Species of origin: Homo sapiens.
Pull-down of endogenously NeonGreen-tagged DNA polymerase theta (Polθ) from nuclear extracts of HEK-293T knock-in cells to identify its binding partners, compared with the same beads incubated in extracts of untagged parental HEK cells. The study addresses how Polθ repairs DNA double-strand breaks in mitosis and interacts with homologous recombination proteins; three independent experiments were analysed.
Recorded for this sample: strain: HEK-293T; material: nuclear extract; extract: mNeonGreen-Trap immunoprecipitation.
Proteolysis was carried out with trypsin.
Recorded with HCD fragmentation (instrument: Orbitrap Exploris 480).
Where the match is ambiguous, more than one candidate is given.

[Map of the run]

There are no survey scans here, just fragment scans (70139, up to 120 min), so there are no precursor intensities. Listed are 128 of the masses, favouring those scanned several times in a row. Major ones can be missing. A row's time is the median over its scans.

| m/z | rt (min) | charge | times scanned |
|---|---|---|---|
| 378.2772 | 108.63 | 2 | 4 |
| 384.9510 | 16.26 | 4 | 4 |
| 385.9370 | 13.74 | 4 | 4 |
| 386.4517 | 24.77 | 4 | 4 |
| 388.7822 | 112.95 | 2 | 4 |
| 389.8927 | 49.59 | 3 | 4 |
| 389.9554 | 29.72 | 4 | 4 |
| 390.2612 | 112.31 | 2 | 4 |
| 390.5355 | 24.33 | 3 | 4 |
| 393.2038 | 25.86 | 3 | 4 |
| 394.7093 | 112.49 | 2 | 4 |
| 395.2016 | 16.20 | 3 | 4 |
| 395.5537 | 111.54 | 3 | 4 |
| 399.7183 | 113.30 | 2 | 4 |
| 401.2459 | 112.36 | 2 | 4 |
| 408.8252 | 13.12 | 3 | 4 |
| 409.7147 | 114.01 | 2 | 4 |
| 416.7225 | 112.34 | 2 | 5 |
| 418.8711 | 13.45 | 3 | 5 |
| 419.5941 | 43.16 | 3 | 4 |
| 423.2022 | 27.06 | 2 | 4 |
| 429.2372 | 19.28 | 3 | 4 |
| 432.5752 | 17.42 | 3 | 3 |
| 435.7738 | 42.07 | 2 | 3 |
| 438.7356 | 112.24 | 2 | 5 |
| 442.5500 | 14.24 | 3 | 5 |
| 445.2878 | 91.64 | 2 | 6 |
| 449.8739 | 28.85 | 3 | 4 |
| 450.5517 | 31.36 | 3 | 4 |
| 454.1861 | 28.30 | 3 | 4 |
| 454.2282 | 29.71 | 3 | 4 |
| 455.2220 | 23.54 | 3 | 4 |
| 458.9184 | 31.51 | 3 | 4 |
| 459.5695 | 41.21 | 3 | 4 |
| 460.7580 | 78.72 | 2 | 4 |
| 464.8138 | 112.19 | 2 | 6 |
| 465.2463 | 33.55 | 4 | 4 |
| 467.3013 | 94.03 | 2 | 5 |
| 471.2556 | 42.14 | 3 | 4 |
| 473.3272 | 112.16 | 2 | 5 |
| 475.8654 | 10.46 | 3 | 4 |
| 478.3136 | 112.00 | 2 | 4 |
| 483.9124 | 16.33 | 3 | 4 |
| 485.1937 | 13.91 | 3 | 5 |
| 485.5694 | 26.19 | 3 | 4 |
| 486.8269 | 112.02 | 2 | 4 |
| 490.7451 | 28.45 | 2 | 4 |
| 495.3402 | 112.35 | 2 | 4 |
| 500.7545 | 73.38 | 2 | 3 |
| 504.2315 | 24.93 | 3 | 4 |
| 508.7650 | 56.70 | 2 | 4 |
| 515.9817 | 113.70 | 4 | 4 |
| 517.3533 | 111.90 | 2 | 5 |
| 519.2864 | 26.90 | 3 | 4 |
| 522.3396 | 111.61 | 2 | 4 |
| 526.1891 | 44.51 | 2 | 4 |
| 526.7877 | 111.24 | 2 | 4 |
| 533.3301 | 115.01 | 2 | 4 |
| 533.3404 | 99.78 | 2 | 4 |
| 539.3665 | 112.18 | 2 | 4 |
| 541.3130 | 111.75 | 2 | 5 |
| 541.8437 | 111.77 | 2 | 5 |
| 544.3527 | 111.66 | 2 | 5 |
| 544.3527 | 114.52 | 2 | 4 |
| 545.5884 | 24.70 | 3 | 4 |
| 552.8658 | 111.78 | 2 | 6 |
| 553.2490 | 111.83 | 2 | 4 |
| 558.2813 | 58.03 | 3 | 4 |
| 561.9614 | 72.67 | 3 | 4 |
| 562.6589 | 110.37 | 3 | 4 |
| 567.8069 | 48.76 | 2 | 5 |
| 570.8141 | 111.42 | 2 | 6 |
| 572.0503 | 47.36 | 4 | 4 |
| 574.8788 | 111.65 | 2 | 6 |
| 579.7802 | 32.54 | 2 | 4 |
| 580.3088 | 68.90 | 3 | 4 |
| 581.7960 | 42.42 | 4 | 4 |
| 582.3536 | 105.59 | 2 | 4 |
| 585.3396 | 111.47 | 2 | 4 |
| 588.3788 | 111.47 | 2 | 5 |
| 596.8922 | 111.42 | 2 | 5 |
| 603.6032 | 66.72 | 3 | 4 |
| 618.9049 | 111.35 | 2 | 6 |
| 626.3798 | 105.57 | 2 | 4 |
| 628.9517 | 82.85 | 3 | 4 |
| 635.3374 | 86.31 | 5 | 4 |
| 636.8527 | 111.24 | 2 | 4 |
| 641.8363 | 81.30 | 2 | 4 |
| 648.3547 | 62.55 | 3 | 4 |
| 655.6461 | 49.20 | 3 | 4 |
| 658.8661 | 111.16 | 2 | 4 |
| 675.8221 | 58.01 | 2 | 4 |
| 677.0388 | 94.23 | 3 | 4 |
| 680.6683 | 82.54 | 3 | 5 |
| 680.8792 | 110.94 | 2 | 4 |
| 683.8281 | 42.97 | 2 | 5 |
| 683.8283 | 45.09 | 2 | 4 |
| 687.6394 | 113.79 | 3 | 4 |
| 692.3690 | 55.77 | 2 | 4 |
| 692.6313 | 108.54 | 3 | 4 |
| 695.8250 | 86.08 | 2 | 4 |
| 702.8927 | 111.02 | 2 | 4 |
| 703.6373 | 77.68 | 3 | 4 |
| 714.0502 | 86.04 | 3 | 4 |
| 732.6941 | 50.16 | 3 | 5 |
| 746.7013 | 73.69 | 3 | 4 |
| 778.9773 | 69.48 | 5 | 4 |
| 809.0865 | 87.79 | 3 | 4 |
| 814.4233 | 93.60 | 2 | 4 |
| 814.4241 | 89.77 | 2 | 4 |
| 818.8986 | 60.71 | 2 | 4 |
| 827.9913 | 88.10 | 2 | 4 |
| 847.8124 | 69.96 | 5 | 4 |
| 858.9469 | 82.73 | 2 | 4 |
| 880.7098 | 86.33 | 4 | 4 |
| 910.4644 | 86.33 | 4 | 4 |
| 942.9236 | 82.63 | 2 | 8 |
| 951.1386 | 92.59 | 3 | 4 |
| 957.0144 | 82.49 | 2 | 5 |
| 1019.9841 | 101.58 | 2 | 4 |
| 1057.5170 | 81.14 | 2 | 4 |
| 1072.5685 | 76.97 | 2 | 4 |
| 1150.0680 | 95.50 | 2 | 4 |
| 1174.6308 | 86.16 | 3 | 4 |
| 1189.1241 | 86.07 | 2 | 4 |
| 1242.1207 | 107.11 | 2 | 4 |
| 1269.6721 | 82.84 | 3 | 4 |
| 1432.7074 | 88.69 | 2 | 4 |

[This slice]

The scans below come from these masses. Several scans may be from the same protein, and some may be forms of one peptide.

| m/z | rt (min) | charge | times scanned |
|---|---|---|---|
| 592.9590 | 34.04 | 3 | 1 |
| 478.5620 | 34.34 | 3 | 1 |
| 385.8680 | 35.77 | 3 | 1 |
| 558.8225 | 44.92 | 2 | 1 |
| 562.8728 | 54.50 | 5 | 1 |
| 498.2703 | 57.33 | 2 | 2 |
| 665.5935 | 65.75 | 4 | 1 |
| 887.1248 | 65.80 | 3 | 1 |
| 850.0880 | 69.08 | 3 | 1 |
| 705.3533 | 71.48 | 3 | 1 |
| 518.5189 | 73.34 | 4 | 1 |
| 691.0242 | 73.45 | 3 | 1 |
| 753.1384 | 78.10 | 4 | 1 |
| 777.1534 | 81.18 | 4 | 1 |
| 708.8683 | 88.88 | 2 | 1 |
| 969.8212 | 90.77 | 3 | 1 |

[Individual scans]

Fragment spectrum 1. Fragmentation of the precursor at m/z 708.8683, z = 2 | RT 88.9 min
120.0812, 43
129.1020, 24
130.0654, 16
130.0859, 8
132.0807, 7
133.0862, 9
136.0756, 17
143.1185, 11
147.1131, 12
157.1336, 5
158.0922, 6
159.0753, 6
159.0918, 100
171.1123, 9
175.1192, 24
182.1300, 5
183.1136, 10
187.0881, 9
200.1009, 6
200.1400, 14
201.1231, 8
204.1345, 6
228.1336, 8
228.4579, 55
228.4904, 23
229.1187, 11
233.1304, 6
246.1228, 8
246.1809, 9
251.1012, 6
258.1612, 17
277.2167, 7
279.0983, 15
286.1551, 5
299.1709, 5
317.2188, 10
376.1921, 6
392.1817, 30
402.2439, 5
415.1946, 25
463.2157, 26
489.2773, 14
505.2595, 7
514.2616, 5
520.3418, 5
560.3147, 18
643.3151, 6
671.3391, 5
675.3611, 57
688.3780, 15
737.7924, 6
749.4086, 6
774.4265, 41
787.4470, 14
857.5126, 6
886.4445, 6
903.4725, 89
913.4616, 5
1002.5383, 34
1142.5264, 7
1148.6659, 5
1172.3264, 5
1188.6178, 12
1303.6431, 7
Peaks accounted for: 175.1192: y1; 505.2595: y4; 675.3611: y6; 774.4265: y7; 903.4725: y8; 1002.5383: y9; 1188.6178: y10; 1303.6431: y11; 229.1187: b2; 415.1946: b3; 514.2616: b4; 643.3151: b5; 158.0922: y1-NH3; 886.4445: y8-NH3; 201.1231: a2; 143.1185: internal GL-CO; 171.1123: internal GL; 200.1400: internal QV-CO; 228.1336: internal QV; 258.1612: internal WV-CO; 286.1551: internal WV; 299.1709: internal GLQ; 159.0918: W immonium
Interpretation: LDWVEVGLQVCR
Match confidence: 0.99
Other possibilities: n/a
Source protein: Pre-mRNA-processing-splicing factor 8 (PRPF8, Q6P2Q9)

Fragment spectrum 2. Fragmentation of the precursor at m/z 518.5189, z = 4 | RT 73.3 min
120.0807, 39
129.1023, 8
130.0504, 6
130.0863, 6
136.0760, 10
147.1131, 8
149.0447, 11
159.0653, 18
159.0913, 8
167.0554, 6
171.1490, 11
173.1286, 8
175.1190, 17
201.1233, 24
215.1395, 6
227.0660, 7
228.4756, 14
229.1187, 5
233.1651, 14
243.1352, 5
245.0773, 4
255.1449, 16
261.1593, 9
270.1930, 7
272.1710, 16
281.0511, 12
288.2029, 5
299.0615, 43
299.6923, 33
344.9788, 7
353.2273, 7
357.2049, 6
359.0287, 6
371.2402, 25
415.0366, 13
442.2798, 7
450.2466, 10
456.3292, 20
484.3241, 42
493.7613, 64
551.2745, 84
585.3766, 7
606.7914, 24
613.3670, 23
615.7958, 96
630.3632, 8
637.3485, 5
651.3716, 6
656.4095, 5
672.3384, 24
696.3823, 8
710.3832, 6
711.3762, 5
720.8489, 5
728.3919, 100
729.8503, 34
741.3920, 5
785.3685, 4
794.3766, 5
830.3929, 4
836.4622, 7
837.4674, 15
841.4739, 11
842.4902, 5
Peaks accounted for: 175.1190: y1; 272.1710: y2; 442.2798: y4; 299.6923: y5++; 357.2049: y6++; 450.2466: y7++; 493.7613: y8++; 551.2745: y9++; 615.7958: y10++; 672.3384: y11++; 729.8503: y12++; 794.3766: y13++; 270.1930: b2; 371.2402: b3; 484.3241: b4; 613.3670: b5; 728.3919: b6; 841.4739: b7; 255.1449: y2-NH3; 696.3823: y6-NH3; 606.7914: y10-H2O++; 720.8489: y12-H2O++; 785.3685: y13-H2O++; 353.2273: b3-H2O; 710.3832: b6-H2O; 456.3292: a4; 201.1233: internal DL-CO; 215.1395: internal LT; 227.0660: internal ED-H2O; 229.1187: internal DL; 243.1352: internal LE; 245.0773: internal ED; 159.0913: W immonium
Interpretation: RLTLEDLEDSWDRGIPR
Match confidence: 0.99
Other possibilities: n/a
Source protein: Pre-mRNA-processing-splicing factor 8 (PRPF8, Q6P2Q9)

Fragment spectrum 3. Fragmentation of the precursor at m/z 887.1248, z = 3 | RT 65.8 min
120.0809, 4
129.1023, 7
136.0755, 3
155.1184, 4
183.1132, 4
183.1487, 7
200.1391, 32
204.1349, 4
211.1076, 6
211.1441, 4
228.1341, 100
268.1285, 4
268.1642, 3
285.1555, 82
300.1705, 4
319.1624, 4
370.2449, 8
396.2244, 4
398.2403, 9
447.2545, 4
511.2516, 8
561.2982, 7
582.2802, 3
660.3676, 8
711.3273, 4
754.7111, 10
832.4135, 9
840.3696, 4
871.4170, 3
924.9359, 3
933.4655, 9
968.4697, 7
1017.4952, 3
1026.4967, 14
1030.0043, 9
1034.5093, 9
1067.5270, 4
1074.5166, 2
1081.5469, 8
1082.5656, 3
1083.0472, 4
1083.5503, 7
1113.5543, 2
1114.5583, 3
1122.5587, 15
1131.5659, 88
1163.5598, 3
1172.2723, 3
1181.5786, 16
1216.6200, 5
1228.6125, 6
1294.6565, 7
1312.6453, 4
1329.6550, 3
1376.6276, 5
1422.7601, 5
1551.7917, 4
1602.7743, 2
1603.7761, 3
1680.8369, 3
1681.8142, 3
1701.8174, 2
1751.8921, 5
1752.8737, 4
Peaks accounted for: 204.1349: y2; 319.1624: y3; 447.2545: y4; 561.2982: y5; 660.3676: y6; 832.4135: y8; 933.4655: y9; 1034.5093: y10; 1181.5786: y11; 1294.6565: y12; 1422.7601: y13; 1551.7917: y14; 1680.8369: y15; 1751.8921: y16; 1026.4967: y19++; 1083.0472: y20++; 1131.5659: y21++; 1216.6200: y23++; 228.1341: b2; 285.1555: b3; 398.2403: b4; 1228.6125: b23++; 129.1023: y1-H2O; 1017.4952: y10-NH3; 1163.5598: y11-H2O; 582.2802: y11-H2O++; 1074.5166: y20-NH3++; 1122.5587: y21-H2O++; 211.1076: b2-NH3; 268.1285: b3-NH3; 200.1391: a2; 370.2449: a4; 183.1487: internal IP-CO; 211.1441: internal IP; 268.1642: internal GIP; 396.2244: internal PLGQ; 511.2516: internal PLGQD; 120.0809: F immonium; 1083.5503: y20++ M+1
Interpretation: NLGIPLGQDAEEKIFTTGDVNKDGK
Match confidence: 0.99
Other possibilities: n/a
Source protein: Mitochondrial adenyl nucleotide antiporter SLC25A24 (SLC25A24, Q6NUK1)

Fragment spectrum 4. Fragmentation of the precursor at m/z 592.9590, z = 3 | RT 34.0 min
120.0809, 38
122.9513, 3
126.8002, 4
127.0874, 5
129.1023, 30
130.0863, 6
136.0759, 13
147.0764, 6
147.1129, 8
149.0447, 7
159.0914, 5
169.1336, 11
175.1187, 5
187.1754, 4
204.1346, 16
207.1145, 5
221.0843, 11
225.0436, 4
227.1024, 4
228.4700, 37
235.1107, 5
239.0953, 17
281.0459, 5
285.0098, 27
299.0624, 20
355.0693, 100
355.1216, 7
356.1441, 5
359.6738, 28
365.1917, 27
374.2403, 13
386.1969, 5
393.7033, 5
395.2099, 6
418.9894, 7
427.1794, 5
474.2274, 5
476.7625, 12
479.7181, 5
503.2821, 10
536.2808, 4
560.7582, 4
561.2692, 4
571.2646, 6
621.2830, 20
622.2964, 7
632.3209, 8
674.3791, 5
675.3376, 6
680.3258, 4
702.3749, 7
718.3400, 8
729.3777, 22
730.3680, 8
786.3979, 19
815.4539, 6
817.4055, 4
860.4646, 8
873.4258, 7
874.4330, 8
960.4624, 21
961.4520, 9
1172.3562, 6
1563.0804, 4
Peaks accounted for: 147.1129: y1; 204.1346: y2; 374.2403: y4; 503.2821: y5; 632.3209: y6; 729.3777: y7; 365.1917: y7++; 786.3979: y8; 393.7033: y8++; 873.4258: y9; 960.4624: y10; 235.1107: b2; 621.2830: b5; 718.3400: b6; 359.6738: b6++; 817.4055: b7; 129.1023: y1-H2O; 130.0863: y1-NH3; 207.1145: a2; 356.1441: internal EEP; 427.1794: internal PEEA; 120.0809: F immonium; 874.4330: y9 M+1
Interpretation: FSKEEPVSSGPEEAVGK
Match confidence: 0.99
Other possibilities: n/a
Source protein: Nucleolar protein 56 (NOP56, O00567)

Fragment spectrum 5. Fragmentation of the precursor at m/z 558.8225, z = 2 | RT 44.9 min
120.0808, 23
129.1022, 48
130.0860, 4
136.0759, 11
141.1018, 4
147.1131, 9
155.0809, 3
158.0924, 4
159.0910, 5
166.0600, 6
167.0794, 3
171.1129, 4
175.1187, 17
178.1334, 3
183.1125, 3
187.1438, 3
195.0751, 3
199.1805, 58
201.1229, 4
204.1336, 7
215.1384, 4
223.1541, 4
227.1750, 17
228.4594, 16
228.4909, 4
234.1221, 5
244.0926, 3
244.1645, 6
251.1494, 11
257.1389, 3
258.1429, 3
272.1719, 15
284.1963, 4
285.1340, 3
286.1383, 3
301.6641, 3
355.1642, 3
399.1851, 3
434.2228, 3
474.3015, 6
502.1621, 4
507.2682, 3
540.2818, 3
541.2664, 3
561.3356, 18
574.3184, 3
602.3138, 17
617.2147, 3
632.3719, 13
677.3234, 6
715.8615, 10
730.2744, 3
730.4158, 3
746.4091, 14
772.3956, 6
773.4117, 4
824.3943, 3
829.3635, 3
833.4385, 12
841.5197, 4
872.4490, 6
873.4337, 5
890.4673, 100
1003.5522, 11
Peaks accounted for: -
Interpretation: no confident match

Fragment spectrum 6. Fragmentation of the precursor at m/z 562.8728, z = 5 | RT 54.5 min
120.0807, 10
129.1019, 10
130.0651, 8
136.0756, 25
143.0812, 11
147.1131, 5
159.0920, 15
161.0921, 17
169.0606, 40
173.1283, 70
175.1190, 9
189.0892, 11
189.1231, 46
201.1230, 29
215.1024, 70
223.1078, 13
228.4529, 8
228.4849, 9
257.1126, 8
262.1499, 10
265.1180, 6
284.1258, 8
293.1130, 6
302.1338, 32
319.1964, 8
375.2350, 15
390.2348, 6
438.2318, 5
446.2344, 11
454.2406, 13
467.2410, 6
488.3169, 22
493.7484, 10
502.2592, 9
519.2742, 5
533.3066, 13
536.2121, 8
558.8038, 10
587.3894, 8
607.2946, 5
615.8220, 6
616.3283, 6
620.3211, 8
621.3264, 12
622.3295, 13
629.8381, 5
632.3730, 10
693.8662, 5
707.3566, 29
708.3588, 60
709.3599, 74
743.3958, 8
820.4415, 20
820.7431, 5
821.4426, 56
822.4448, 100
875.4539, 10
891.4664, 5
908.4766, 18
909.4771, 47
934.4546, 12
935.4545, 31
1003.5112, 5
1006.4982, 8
Peaks accounted for: 175.1190: y1; 533.3066: y4; 632.3730: y5; 875.4539: y7; 438.2318: y7++; 1003.5112: y8; 502.2592: y8++; 558.8038: y9++; 615.8220: y10++; 908.4766: y15++; 189.0892: b2; 743.3958: y6-H2O; 493.7484: y8-NH3++; 161.0921: a2; 120.0807: F immonium; 136.0756: Y immonium; 159.0920: W immonium; 616.3283: y10++ M+1
Interpretation: TSYEEFTHKDGVWNLQNEVTKER
Match confidence: 0.90
Other possibilities: n/a
Source protein: Pre-mRNA-processing-splicing factor 8 (PRPF8, Q6P2Q9)

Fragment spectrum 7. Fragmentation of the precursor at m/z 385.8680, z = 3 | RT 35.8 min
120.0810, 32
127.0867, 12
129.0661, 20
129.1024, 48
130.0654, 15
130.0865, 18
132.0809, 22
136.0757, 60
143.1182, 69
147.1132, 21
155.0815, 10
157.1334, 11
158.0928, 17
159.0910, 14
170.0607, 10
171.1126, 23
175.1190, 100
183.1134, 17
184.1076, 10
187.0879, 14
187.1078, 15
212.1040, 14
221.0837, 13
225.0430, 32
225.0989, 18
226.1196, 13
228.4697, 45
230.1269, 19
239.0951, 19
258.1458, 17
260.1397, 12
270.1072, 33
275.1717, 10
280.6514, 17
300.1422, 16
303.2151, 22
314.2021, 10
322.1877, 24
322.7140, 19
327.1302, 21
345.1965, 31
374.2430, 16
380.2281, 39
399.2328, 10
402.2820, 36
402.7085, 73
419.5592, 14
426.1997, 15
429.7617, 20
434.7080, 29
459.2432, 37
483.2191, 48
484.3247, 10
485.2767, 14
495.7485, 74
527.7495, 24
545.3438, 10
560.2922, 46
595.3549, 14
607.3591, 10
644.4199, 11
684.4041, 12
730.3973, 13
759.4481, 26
Peaks accounted for: 175.1190: y1; 322.1877: y2; 459.2432: y3; 230.1269: y3++; 560.2922: y4; 280.6514: y4++; 730.3973: y6; 327.1302: b3; 426.1997: b4; 483.2191: b5; 158.0928: y1-NH3; 212.1040: b2-H2O; 120.0810: F immonium
Interpretation: QTD[Dehydrated]VGITHFR
Match confidence: 0.50
Other possibilities: QT[Dehydrated]DVGITHFR - 0.35
These differ only in where the modification sits.
Source protein: Pre-mRNA-processing-splicing factor 8 (PRPF8, Q6P2Q9)

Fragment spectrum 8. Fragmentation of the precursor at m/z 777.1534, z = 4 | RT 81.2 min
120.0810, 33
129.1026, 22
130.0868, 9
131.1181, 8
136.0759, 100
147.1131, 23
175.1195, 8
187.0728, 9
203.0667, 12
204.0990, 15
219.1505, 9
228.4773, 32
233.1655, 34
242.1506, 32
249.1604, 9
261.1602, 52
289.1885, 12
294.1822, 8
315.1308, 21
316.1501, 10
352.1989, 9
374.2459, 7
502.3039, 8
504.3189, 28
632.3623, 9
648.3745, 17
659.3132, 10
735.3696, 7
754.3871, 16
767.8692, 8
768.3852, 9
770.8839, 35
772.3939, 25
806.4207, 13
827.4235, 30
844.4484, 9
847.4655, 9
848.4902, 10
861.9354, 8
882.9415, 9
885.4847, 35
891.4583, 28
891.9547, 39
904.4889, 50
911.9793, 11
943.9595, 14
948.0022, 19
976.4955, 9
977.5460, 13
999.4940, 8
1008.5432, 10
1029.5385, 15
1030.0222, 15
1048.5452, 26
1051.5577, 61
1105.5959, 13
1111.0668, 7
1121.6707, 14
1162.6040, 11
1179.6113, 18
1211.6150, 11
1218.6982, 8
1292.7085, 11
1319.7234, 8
Peaks accounted for: 147.1131: y1; 289.1885: y3; 632.3623: y6; 844.4484: y8; 735.3696: y13++; 770.8839: y14++; 827.4235: y15++; 891.4583: y16++; 948.0022: y17++; 1029.5385: y18++; 1111.0668: y19++; 352.1989: b3; 659.3132: b6; 772.3939: b7; 885.4847: b8; 1048.5452: b9; 1211.6150: b10; 129.1026: y1-H2O; 130.0868: y1-NH3; 882.9415: y16-NH3++; 754.3871: b7-H2O; 136.0759: Y immonium; 891.9547: y16++ M+1
Interpretation: THLYGSLLYYLQIAQRPDEPDTLEAAK
Match confidence: 0.99
Other possibilities: n/a
Source protein: Nuclear pore complex protein Nup205 (NUP205, Q92621)
Apparently also in the isolation window: SDLEM[Oxidation]QYETLQEELM[Oxidation]ALKK (3+, m/z 777.71): 203.0667: b2; 316.1501: b3; 848.4902: y7; 1105.5959: y9; 1319.7234: y11

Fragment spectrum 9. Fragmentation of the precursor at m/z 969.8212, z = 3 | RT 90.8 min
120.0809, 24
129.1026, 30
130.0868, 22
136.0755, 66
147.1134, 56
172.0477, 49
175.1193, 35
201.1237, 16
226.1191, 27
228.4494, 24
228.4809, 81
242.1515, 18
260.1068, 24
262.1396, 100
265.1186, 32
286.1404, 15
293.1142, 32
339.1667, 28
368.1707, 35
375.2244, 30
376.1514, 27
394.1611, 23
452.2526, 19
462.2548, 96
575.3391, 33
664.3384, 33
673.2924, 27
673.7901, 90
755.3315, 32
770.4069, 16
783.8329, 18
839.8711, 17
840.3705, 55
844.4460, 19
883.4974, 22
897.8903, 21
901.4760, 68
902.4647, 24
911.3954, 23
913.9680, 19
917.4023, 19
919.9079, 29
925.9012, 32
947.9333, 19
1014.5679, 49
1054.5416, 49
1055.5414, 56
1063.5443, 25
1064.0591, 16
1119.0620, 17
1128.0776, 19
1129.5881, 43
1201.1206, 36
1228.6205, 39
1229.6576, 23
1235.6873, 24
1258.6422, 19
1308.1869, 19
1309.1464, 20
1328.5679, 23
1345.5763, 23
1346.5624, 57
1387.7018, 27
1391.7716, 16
Peaks accounted for: 175.1193: y1; 844.4460: y7; 901.4760: y8; 1014.5679: y9; 1129.5881: y10; 913.9680: y17++; 1063.5443: y20++; 1201.1206: y22++; 1308.1869: y24++; 293.1142: b2; 394.1611: b3; 1054.5416: y20-H2O++; 1119.0620: y21-NH3++; 376.1514: b3-H2O; 265.1186: a2; 286.1404: internal DIG; 120.0809: F immonium; 136.0755: Y immonium
Interpretation: YETLFQALDRNGDGVVDIGELQEGLR
Match confidence: 0.90
Other possibilities: n/a
Source protein: Mitochondrial adenyl nucleotide antiporter SLC25A24 (SLC25A24, Q6NUK1)

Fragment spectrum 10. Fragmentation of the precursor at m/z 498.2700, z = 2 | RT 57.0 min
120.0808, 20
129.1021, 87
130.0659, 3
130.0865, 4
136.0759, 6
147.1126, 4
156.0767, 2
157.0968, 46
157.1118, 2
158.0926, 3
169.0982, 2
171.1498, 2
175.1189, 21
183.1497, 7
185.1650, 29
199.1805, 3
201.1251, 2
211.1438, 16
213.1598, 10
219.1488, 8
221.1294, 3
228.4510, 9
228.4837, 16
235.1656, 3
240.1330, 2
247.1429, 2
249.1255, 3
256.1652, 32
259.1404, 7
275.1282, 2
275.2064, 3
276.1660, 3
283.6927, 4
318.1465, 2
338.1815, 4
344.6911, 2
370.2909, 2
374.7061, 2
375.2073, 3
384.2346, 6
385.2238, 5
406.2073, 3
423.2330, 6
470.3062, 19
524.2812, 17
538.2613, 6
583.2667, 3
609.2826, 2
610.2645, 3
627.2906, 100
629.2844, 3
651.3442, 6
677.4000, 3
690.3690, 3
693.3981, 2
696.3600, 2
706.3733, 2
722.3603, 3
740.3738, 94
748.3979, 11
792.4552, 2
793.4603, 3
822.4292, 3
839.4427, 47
Peaks accounted for: 175.1189: y1; 276.1660: y2; 423.2330: y3; 524.2812: y4; 627.2906: y5; 740.3738: y6; 839.4427: y7; 157.0968: b2; 256.1652: b3; 158.0926: y1-NH3; 259.1404: y2-NH3; 406.2073: y3-NH3; 609.2826: y5-H2O; 610.2645: y5-NH3; 722.3603: y6-H2O; 129.1021: a2; 185.1650: internal VL-CO; 213.1598: internal VL; 318.1465: internal LCT; 120.0808: F immonium
Interpretation: GVVLCTFTR
Match confidence: 0.99
Other possibilities: n/a
Source protein: Small ribosomal subunit protein uS12m (MRPS12, O15235)

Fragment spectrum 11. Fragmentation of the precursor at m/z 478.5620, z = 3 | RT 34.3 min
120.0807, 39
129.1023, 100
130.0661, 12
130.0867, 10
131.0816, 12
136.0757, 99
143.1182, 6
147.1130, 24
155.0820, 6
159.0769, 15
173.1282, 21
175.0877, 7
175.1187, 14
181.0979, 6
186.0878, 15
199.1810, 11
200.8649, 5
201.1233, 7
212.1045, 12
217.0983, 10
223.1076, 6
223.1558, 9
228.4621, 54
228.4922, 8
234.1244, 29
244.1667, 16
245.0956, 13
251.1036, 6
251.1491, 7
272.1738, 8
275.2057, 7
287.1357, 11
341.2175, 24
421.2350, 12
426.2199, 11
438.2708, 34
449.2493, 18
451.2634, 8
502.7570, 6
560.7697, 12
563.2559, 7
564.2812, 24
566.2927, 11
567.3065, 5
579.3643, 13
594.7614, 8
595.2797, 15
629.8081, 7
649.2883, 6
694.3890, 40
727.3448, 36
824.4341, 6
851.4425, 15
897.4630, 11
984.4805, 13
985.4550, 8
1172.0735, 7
Peaks accounted for: 147.1130: y1; 275.2057: y2; 449.2493: y4; 564.2812: y5; 727.3448: y6; 897.4630: y8; 984.4805: y9; 159.0769: b2; 287.1357: b3; 129.1023: y1-H2O; 130.0867: y1-NH3; 131.0816: a2; 136.0757: Y immonium
Interpretation: TGQYSGIYDCAKK
Match confidence: 0.99
Other possibilities: n/a
Source protein: Mitochondrial adenyl nucleotide antiporter SLC25A24 (SLC25A24, Q6NUK1)

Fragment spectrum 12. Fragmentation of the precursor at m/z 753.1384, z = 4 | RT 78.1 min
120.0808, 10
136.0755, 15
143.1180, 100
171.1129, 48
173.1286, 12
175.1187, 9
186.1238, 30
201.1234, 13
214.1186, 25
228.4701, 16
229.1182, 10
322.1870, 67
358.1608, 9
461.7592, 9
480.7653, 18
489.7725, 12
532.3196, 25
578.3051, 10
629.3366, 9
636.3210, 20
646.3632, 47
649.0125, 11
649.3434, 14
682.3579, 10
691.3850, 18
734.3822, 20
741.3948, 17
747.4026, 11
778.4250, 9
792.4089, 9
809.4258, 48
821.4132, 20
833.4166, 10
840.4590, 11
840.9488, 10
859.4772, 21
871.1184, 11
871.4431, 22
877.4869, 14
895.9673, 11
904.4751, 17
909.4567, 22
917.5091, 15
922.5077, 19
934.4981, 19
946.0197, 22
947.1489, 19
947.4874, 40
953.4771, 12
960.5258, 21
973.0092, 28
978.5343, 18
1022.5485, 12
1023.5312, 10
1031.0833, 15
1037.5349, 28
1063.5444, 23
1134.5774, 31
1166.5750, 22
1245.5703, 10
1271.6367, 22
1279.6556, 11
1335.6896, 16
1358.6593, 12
Peaks accounted for: 175.1187: y1; 322.1870: y2; 734.3822: y6; 821.4132: y7; 934.4981: y8; 1063.5444: y9; 1134.5774: y10; 1271.6367: y11; 636.3210: y11++; 741.3948: y13++; 833.4166: y21+++; 871.1184: y22+++; 909.4567: y23+++; 947.1489: y24+++; 171.1129: b2; 143.1180: a2; 120.0808: F immonium; 947.4874: y24+++ M+1
Interpretation: AVIDLNNRWFNGQPIHAELSPVTDFR
Match confidence: 0.99
Other possibilities: n/a
Source protein: Splicing factor U2AF 35 kDa subunit (U2AF1, Q01081)

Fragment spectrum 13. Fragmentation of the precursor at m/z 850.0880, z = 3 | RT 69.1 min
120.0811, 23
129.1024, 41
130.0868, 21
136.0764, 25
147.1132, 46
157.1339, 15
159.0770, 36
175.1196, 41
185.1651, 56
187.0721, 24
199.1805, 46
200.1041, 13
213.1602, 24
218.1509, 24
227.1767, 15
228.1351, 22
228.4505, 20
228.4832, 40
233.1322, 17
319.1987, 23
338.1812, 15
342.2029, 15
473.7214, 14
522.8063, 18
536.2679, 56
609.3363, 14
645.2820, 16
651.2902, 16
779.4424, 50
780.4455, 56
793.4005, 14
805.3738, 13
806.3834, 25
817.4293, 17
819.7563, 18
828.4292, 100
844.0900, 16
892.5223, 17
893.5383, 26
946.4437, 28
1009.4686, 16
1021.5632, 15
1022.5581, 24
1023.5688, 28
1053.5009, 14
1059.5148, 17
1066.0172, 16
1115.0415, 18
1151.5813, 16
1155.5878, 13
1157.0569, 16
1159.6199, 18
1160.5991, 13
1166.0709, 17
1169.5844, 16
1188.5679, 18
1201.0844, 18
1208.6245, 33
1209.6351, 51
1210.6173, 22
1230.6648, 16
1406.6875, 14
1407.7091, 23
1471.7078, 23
Peaks accounted for: 147.1132: y1; 218.1509: y2; 319.1987: y3; 522.8063: y9++; 1159.6199: y10; 1230.6648: y11; 946.4437: b8; 473.7214: b8++; 1059.5148: b9; 1188.5679: b10; 1115.0415: b19++; 1201.0844: b21++; 129.1024: y1-H2O; 130.0868: y1-NH3; 828.4292: y15-NH3++; 1157.0569: b20-NH3++; 233.1322: a2; 844.0900: precursor-NH3+++
Interpretation: M[Oxidation]LAEREEALEEADELDRLVTAK picked at isotope +1
Match confidence: 0.40
Other possibilities: n/a
Source protein: Nucleolar protein 12 (NOL12, Q9UGY1), if the peptide is right

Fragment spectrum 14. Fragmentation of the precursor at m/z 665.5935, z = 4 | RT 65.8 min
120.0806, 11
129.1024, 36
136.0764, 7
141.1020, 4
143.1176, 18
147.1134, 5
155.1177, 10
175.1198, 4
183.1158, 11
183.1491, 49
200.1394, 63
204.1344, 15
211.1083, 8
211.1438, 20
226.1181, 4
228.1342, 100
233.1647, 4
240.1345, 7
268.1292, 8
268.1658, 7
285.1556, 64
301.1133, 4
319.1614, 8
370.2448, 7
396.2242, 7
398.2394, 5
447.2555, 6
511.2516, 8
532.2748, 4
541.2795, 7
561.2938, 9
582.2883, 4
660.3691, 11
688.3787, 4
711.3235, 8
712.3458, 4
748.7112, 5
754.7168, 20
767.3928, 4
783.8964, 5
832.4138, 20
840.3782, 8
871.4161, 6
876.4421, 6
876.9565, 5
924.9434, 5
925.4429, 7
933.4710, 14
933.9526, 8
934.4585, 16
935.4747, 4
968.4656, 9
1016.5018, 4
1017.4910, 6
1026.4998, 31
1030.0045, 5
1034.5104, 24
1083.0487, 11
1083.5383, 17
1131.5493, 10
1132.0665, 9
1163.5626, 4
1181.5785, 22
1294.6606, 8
Same neutral mass as scan 3, at another charge and at about the same time. The peaks in common include scan 3's y6, y8, y9, y10, y11, y12, y19++ and y20++.
Peaks accounted for: 147.1134: y1; 204.1344: y2; 319.1614: y3; 447.2555: y4; 561.2938: y5; 660.3691: y6; 832.4138: y8; 933.4710: y9; 1034.5104: y10; 1181.5785: y11; 1294.6606: y12; 876.4421: y16++; 933.9526: y17++; 1026.4998: y19++; 1083.0487: y20++; 754.7168: y21+++; 228.1342: b2; 285.1556: b3; 398.2394: b4; 129.1024: y1-H2O; 1016.5018: y10-H2O; 1017.4910: y10-NH3; 1163.5626: y11-H2O; 582.2883: y11-H2O++; 767.3928: y14-H2O++; 924.9434: y17-H2O++; 925.4429: y17-NH3++; 211.1083: b2-NH3; 268.1292: b3-NH3; 200.1394: a2; 370.2448: a4; 183.1491: internal IP-CO; 211.1438: internal IP; 268.1658: internal GIP; 301.1133: internal GQD; 396.2242: internal PLGQ; 511.2516: internal PLGQD; 120.0806: F immonium; 934.4585: y17++ M+1
Interpretation: NLGIPLGQDAEEKIFTTGDVNKDGK
Match confidence: 0.99
Other possibilities: n/a
Source protein: Mitochondrial adenyl nucleotide antiporter SLC25A24 (SLC25A24, Q6NUK1)

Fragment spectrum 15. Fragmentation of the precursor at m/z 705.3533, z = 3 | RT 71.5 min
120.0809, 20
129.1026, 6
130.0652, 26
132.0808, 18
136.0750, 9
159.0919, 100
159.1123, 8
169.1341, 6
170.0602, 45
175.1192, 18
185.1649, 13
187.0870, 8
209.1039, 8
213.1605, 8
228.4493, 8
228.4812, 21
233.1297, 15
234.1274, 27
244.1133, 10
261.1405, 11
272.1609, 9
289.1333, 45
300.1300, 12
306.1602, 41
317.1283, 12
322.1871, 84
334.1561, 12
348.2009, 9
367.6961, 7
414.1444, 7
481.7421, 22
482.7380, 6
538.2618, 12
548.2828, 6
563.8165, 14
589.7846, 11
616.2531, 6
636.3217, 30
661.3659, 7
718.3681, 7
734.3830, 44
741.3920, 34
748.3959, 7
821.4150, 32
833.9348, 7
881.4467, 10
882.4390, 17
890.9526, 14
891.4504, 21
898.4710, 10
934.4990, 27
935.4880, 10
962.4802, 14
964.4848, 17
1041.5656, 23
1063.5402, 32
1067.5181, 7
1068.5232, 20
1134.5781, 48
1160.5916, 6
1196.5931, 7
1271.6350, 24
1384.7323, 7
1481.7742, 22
Compared with scan 12, this peptide measures about 895.49 Da lighter. The peaks in common include that scan's y6, y7, y8, y9, y10, y11, y11++ and y13++.
Peaks accounted for: 175.1192: y1; 322.1871: y2; 538.2618: y4; 734.3830: y6; 367.6961: y6++; 821.4150: y7; 934.4990: y8; 1063.5402: y9; 1134.5781: y10; 1271.6350: y11; 636.3217: y11++; 1384.7323: y12; 1481.7742: y13; 741.3920: y13++; 833.9348: y15++; 890.9526: y16++; 964.4848: y17++; 334.1561: b2; 882.4390: y16-NH3++; 616.2531: b5-NH3; 306.1602: a2; 209.1039: internal HA; 300.1300: internal NGQ; 348.2009: internal PIH; 548.2828: internal PIHAE; 661.3659: internal PIHAEL; 120.0809: F immonium; 159.0919: W immonium; 891.4504: y16++ M+1
Interpretation: WFNGQPIHAELSPVTDFR
Match confidence: 0.99
Other possibilities: n/a
Source protein: Splicing factor U2AF 35 kDa subunit (U2AF1, Q01081)

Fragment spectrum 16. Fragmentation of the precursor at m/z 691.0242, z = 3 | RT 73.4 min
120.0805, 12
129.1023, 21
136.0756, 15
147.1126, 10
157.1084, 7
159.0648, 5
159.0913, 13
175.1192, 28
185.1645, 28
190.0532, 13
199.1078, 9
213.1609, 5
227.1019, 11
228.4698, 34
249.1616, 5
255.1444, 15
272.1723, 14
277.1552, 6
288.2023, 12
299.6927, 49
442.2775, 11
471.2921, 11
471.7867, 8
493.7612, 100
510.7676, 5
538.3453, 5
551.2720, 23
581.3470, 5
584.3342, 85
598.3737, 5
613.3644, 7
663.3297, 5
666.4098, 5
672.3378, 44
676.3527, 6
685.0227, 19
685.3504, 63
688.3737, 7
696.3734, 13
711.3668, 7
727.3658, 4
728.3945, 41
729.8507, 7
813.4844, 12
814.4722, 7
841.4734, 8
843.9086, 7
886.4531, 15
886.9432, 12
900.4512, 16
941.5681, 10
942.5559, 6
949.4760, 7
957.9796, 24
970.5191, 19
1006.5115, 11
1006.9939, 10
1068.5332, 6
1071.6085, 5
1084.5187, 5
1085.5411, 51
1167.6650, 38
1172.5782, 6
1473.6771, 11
The same neutral mass as scan 2, in a different charge state and at about the same time. Shared peaks include that scan's y1, y2, y4, y5++, y8++, y9++, y11++ and y12++.
Peaks accounted for: 175.1192: y1; 272.1723: y2; 442.2775: y4; 598.3737: y5; 299.6927: y5++; 493.7612: y8++; 551.2720: y9++; 672.3378: y11++; 729.8507: y12++; 957.9796: y16++; 613.3644: b5; 728.3945: b6; 841.4734: b7; 970.5191: b8; 1085.5411: b9; 1172.5782: b10; 1473.6771: b12; 843.9086: b14++; 900.4512: b15++; 157.1084: y1-H2O; 255.1444: y2-NH3; 581.3470: y5-NH3; 696.3734: y6-NH3; 1084.5187: y9-NH3; 663.3297: y11-H2O++; 949.4760: y16-NH3++; 711.3668: b6-NH3; 1068.5332: b9-NH3; 813.4844: a7; 685.0227: precursor-H2O+++; 685.3504: precursor-NH3+++; 159.0913: W immonium
Interpretation: RLTLEDLEDSWDRGIPR
Match confidence: 0.99
Other possibilities: n/a
Source protein: Pre-mRNA-processing-splicing factor 8 (PRPF8, Q6P2Q9)

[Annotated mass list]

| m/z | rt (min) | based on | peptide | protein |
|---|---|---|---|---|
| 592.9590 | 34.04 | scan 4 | FSKEEPVSSGPEEAVGK | NOP56 |
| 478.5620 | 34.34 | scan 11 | TGQYSGIYDCAKK | SLC25A24 |
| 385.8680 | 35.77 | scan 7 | QTD[Dehydrated]VGITHFR (site uncertain) | PRPF8 |
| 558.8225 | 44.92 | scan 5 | unknown | - |
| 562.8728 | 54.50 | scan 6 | TSYEEFTHKDGVWNLQNEVTKER | PRPF8 |
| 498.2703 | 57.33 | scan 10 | GVVLCTFTR | MRPS12 |
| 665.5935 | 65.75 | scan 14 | NLGIPLGQDAEEKIFTTGDVNKDGK | SLC25A24 |
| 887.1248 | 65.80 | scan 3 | NLGIPLGQDAEEKIFTTGDVNKDGK | SLC25A24 |
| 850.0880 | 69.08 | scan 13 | M[Oxidation]LAEREEALEEADELDRLVTAK picked at isotope +1 (only a guess) | NOL12, if the peptide is right |
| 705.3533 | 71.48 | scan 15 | WFNGQPIHAELSPVTDFR | U2AF1 |
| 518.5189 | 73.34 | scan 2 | RLTLEDLEDSWDRGIPR | PRPF8 |
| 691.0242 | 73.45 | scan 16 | RLTLEDLEDSWDRGIPR | PRPF8 |
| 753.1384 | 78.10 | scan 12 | AVIDLNNRWFNGQPIHAELSPVTDFR | U2AF1 |
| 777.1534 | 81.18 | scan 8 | THLYGSLLYYLQIAQRPDEPDTLEAAK | NUP205 |
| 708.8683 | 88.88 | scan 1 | LDWVEVGLQVCR | PRPF8 |
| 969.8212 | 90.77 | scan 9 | YETLFQALDRNGDGVVDIGELQEGLR | SLC25A24 |

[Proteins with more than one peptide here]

- Scans 1, 2, 6, 7 and 16: 4 peptides of Pre-mRNA-processing-splicing factor 8 (PRPF8, Q6P2Q9). These scans cover residues 487-498, 1202-1224, 1345-1354 and 1402-1418 of its 2335 residues.
- Scans 3, 9, 11 and 14: 3 peptides of Mitochondrial adenyl nucleotide antiporter SLC25A24 (SLC25A24, Q6NUK1). These scans cover residues 24-74 and 321-333 of its 477 residues.
- Scans 12 and 15: 2 peptides of Splicing factor U2AF 35 kDa subunit (U2AF1, Q01081). These scans cover residues 126-151 of its 240 residues.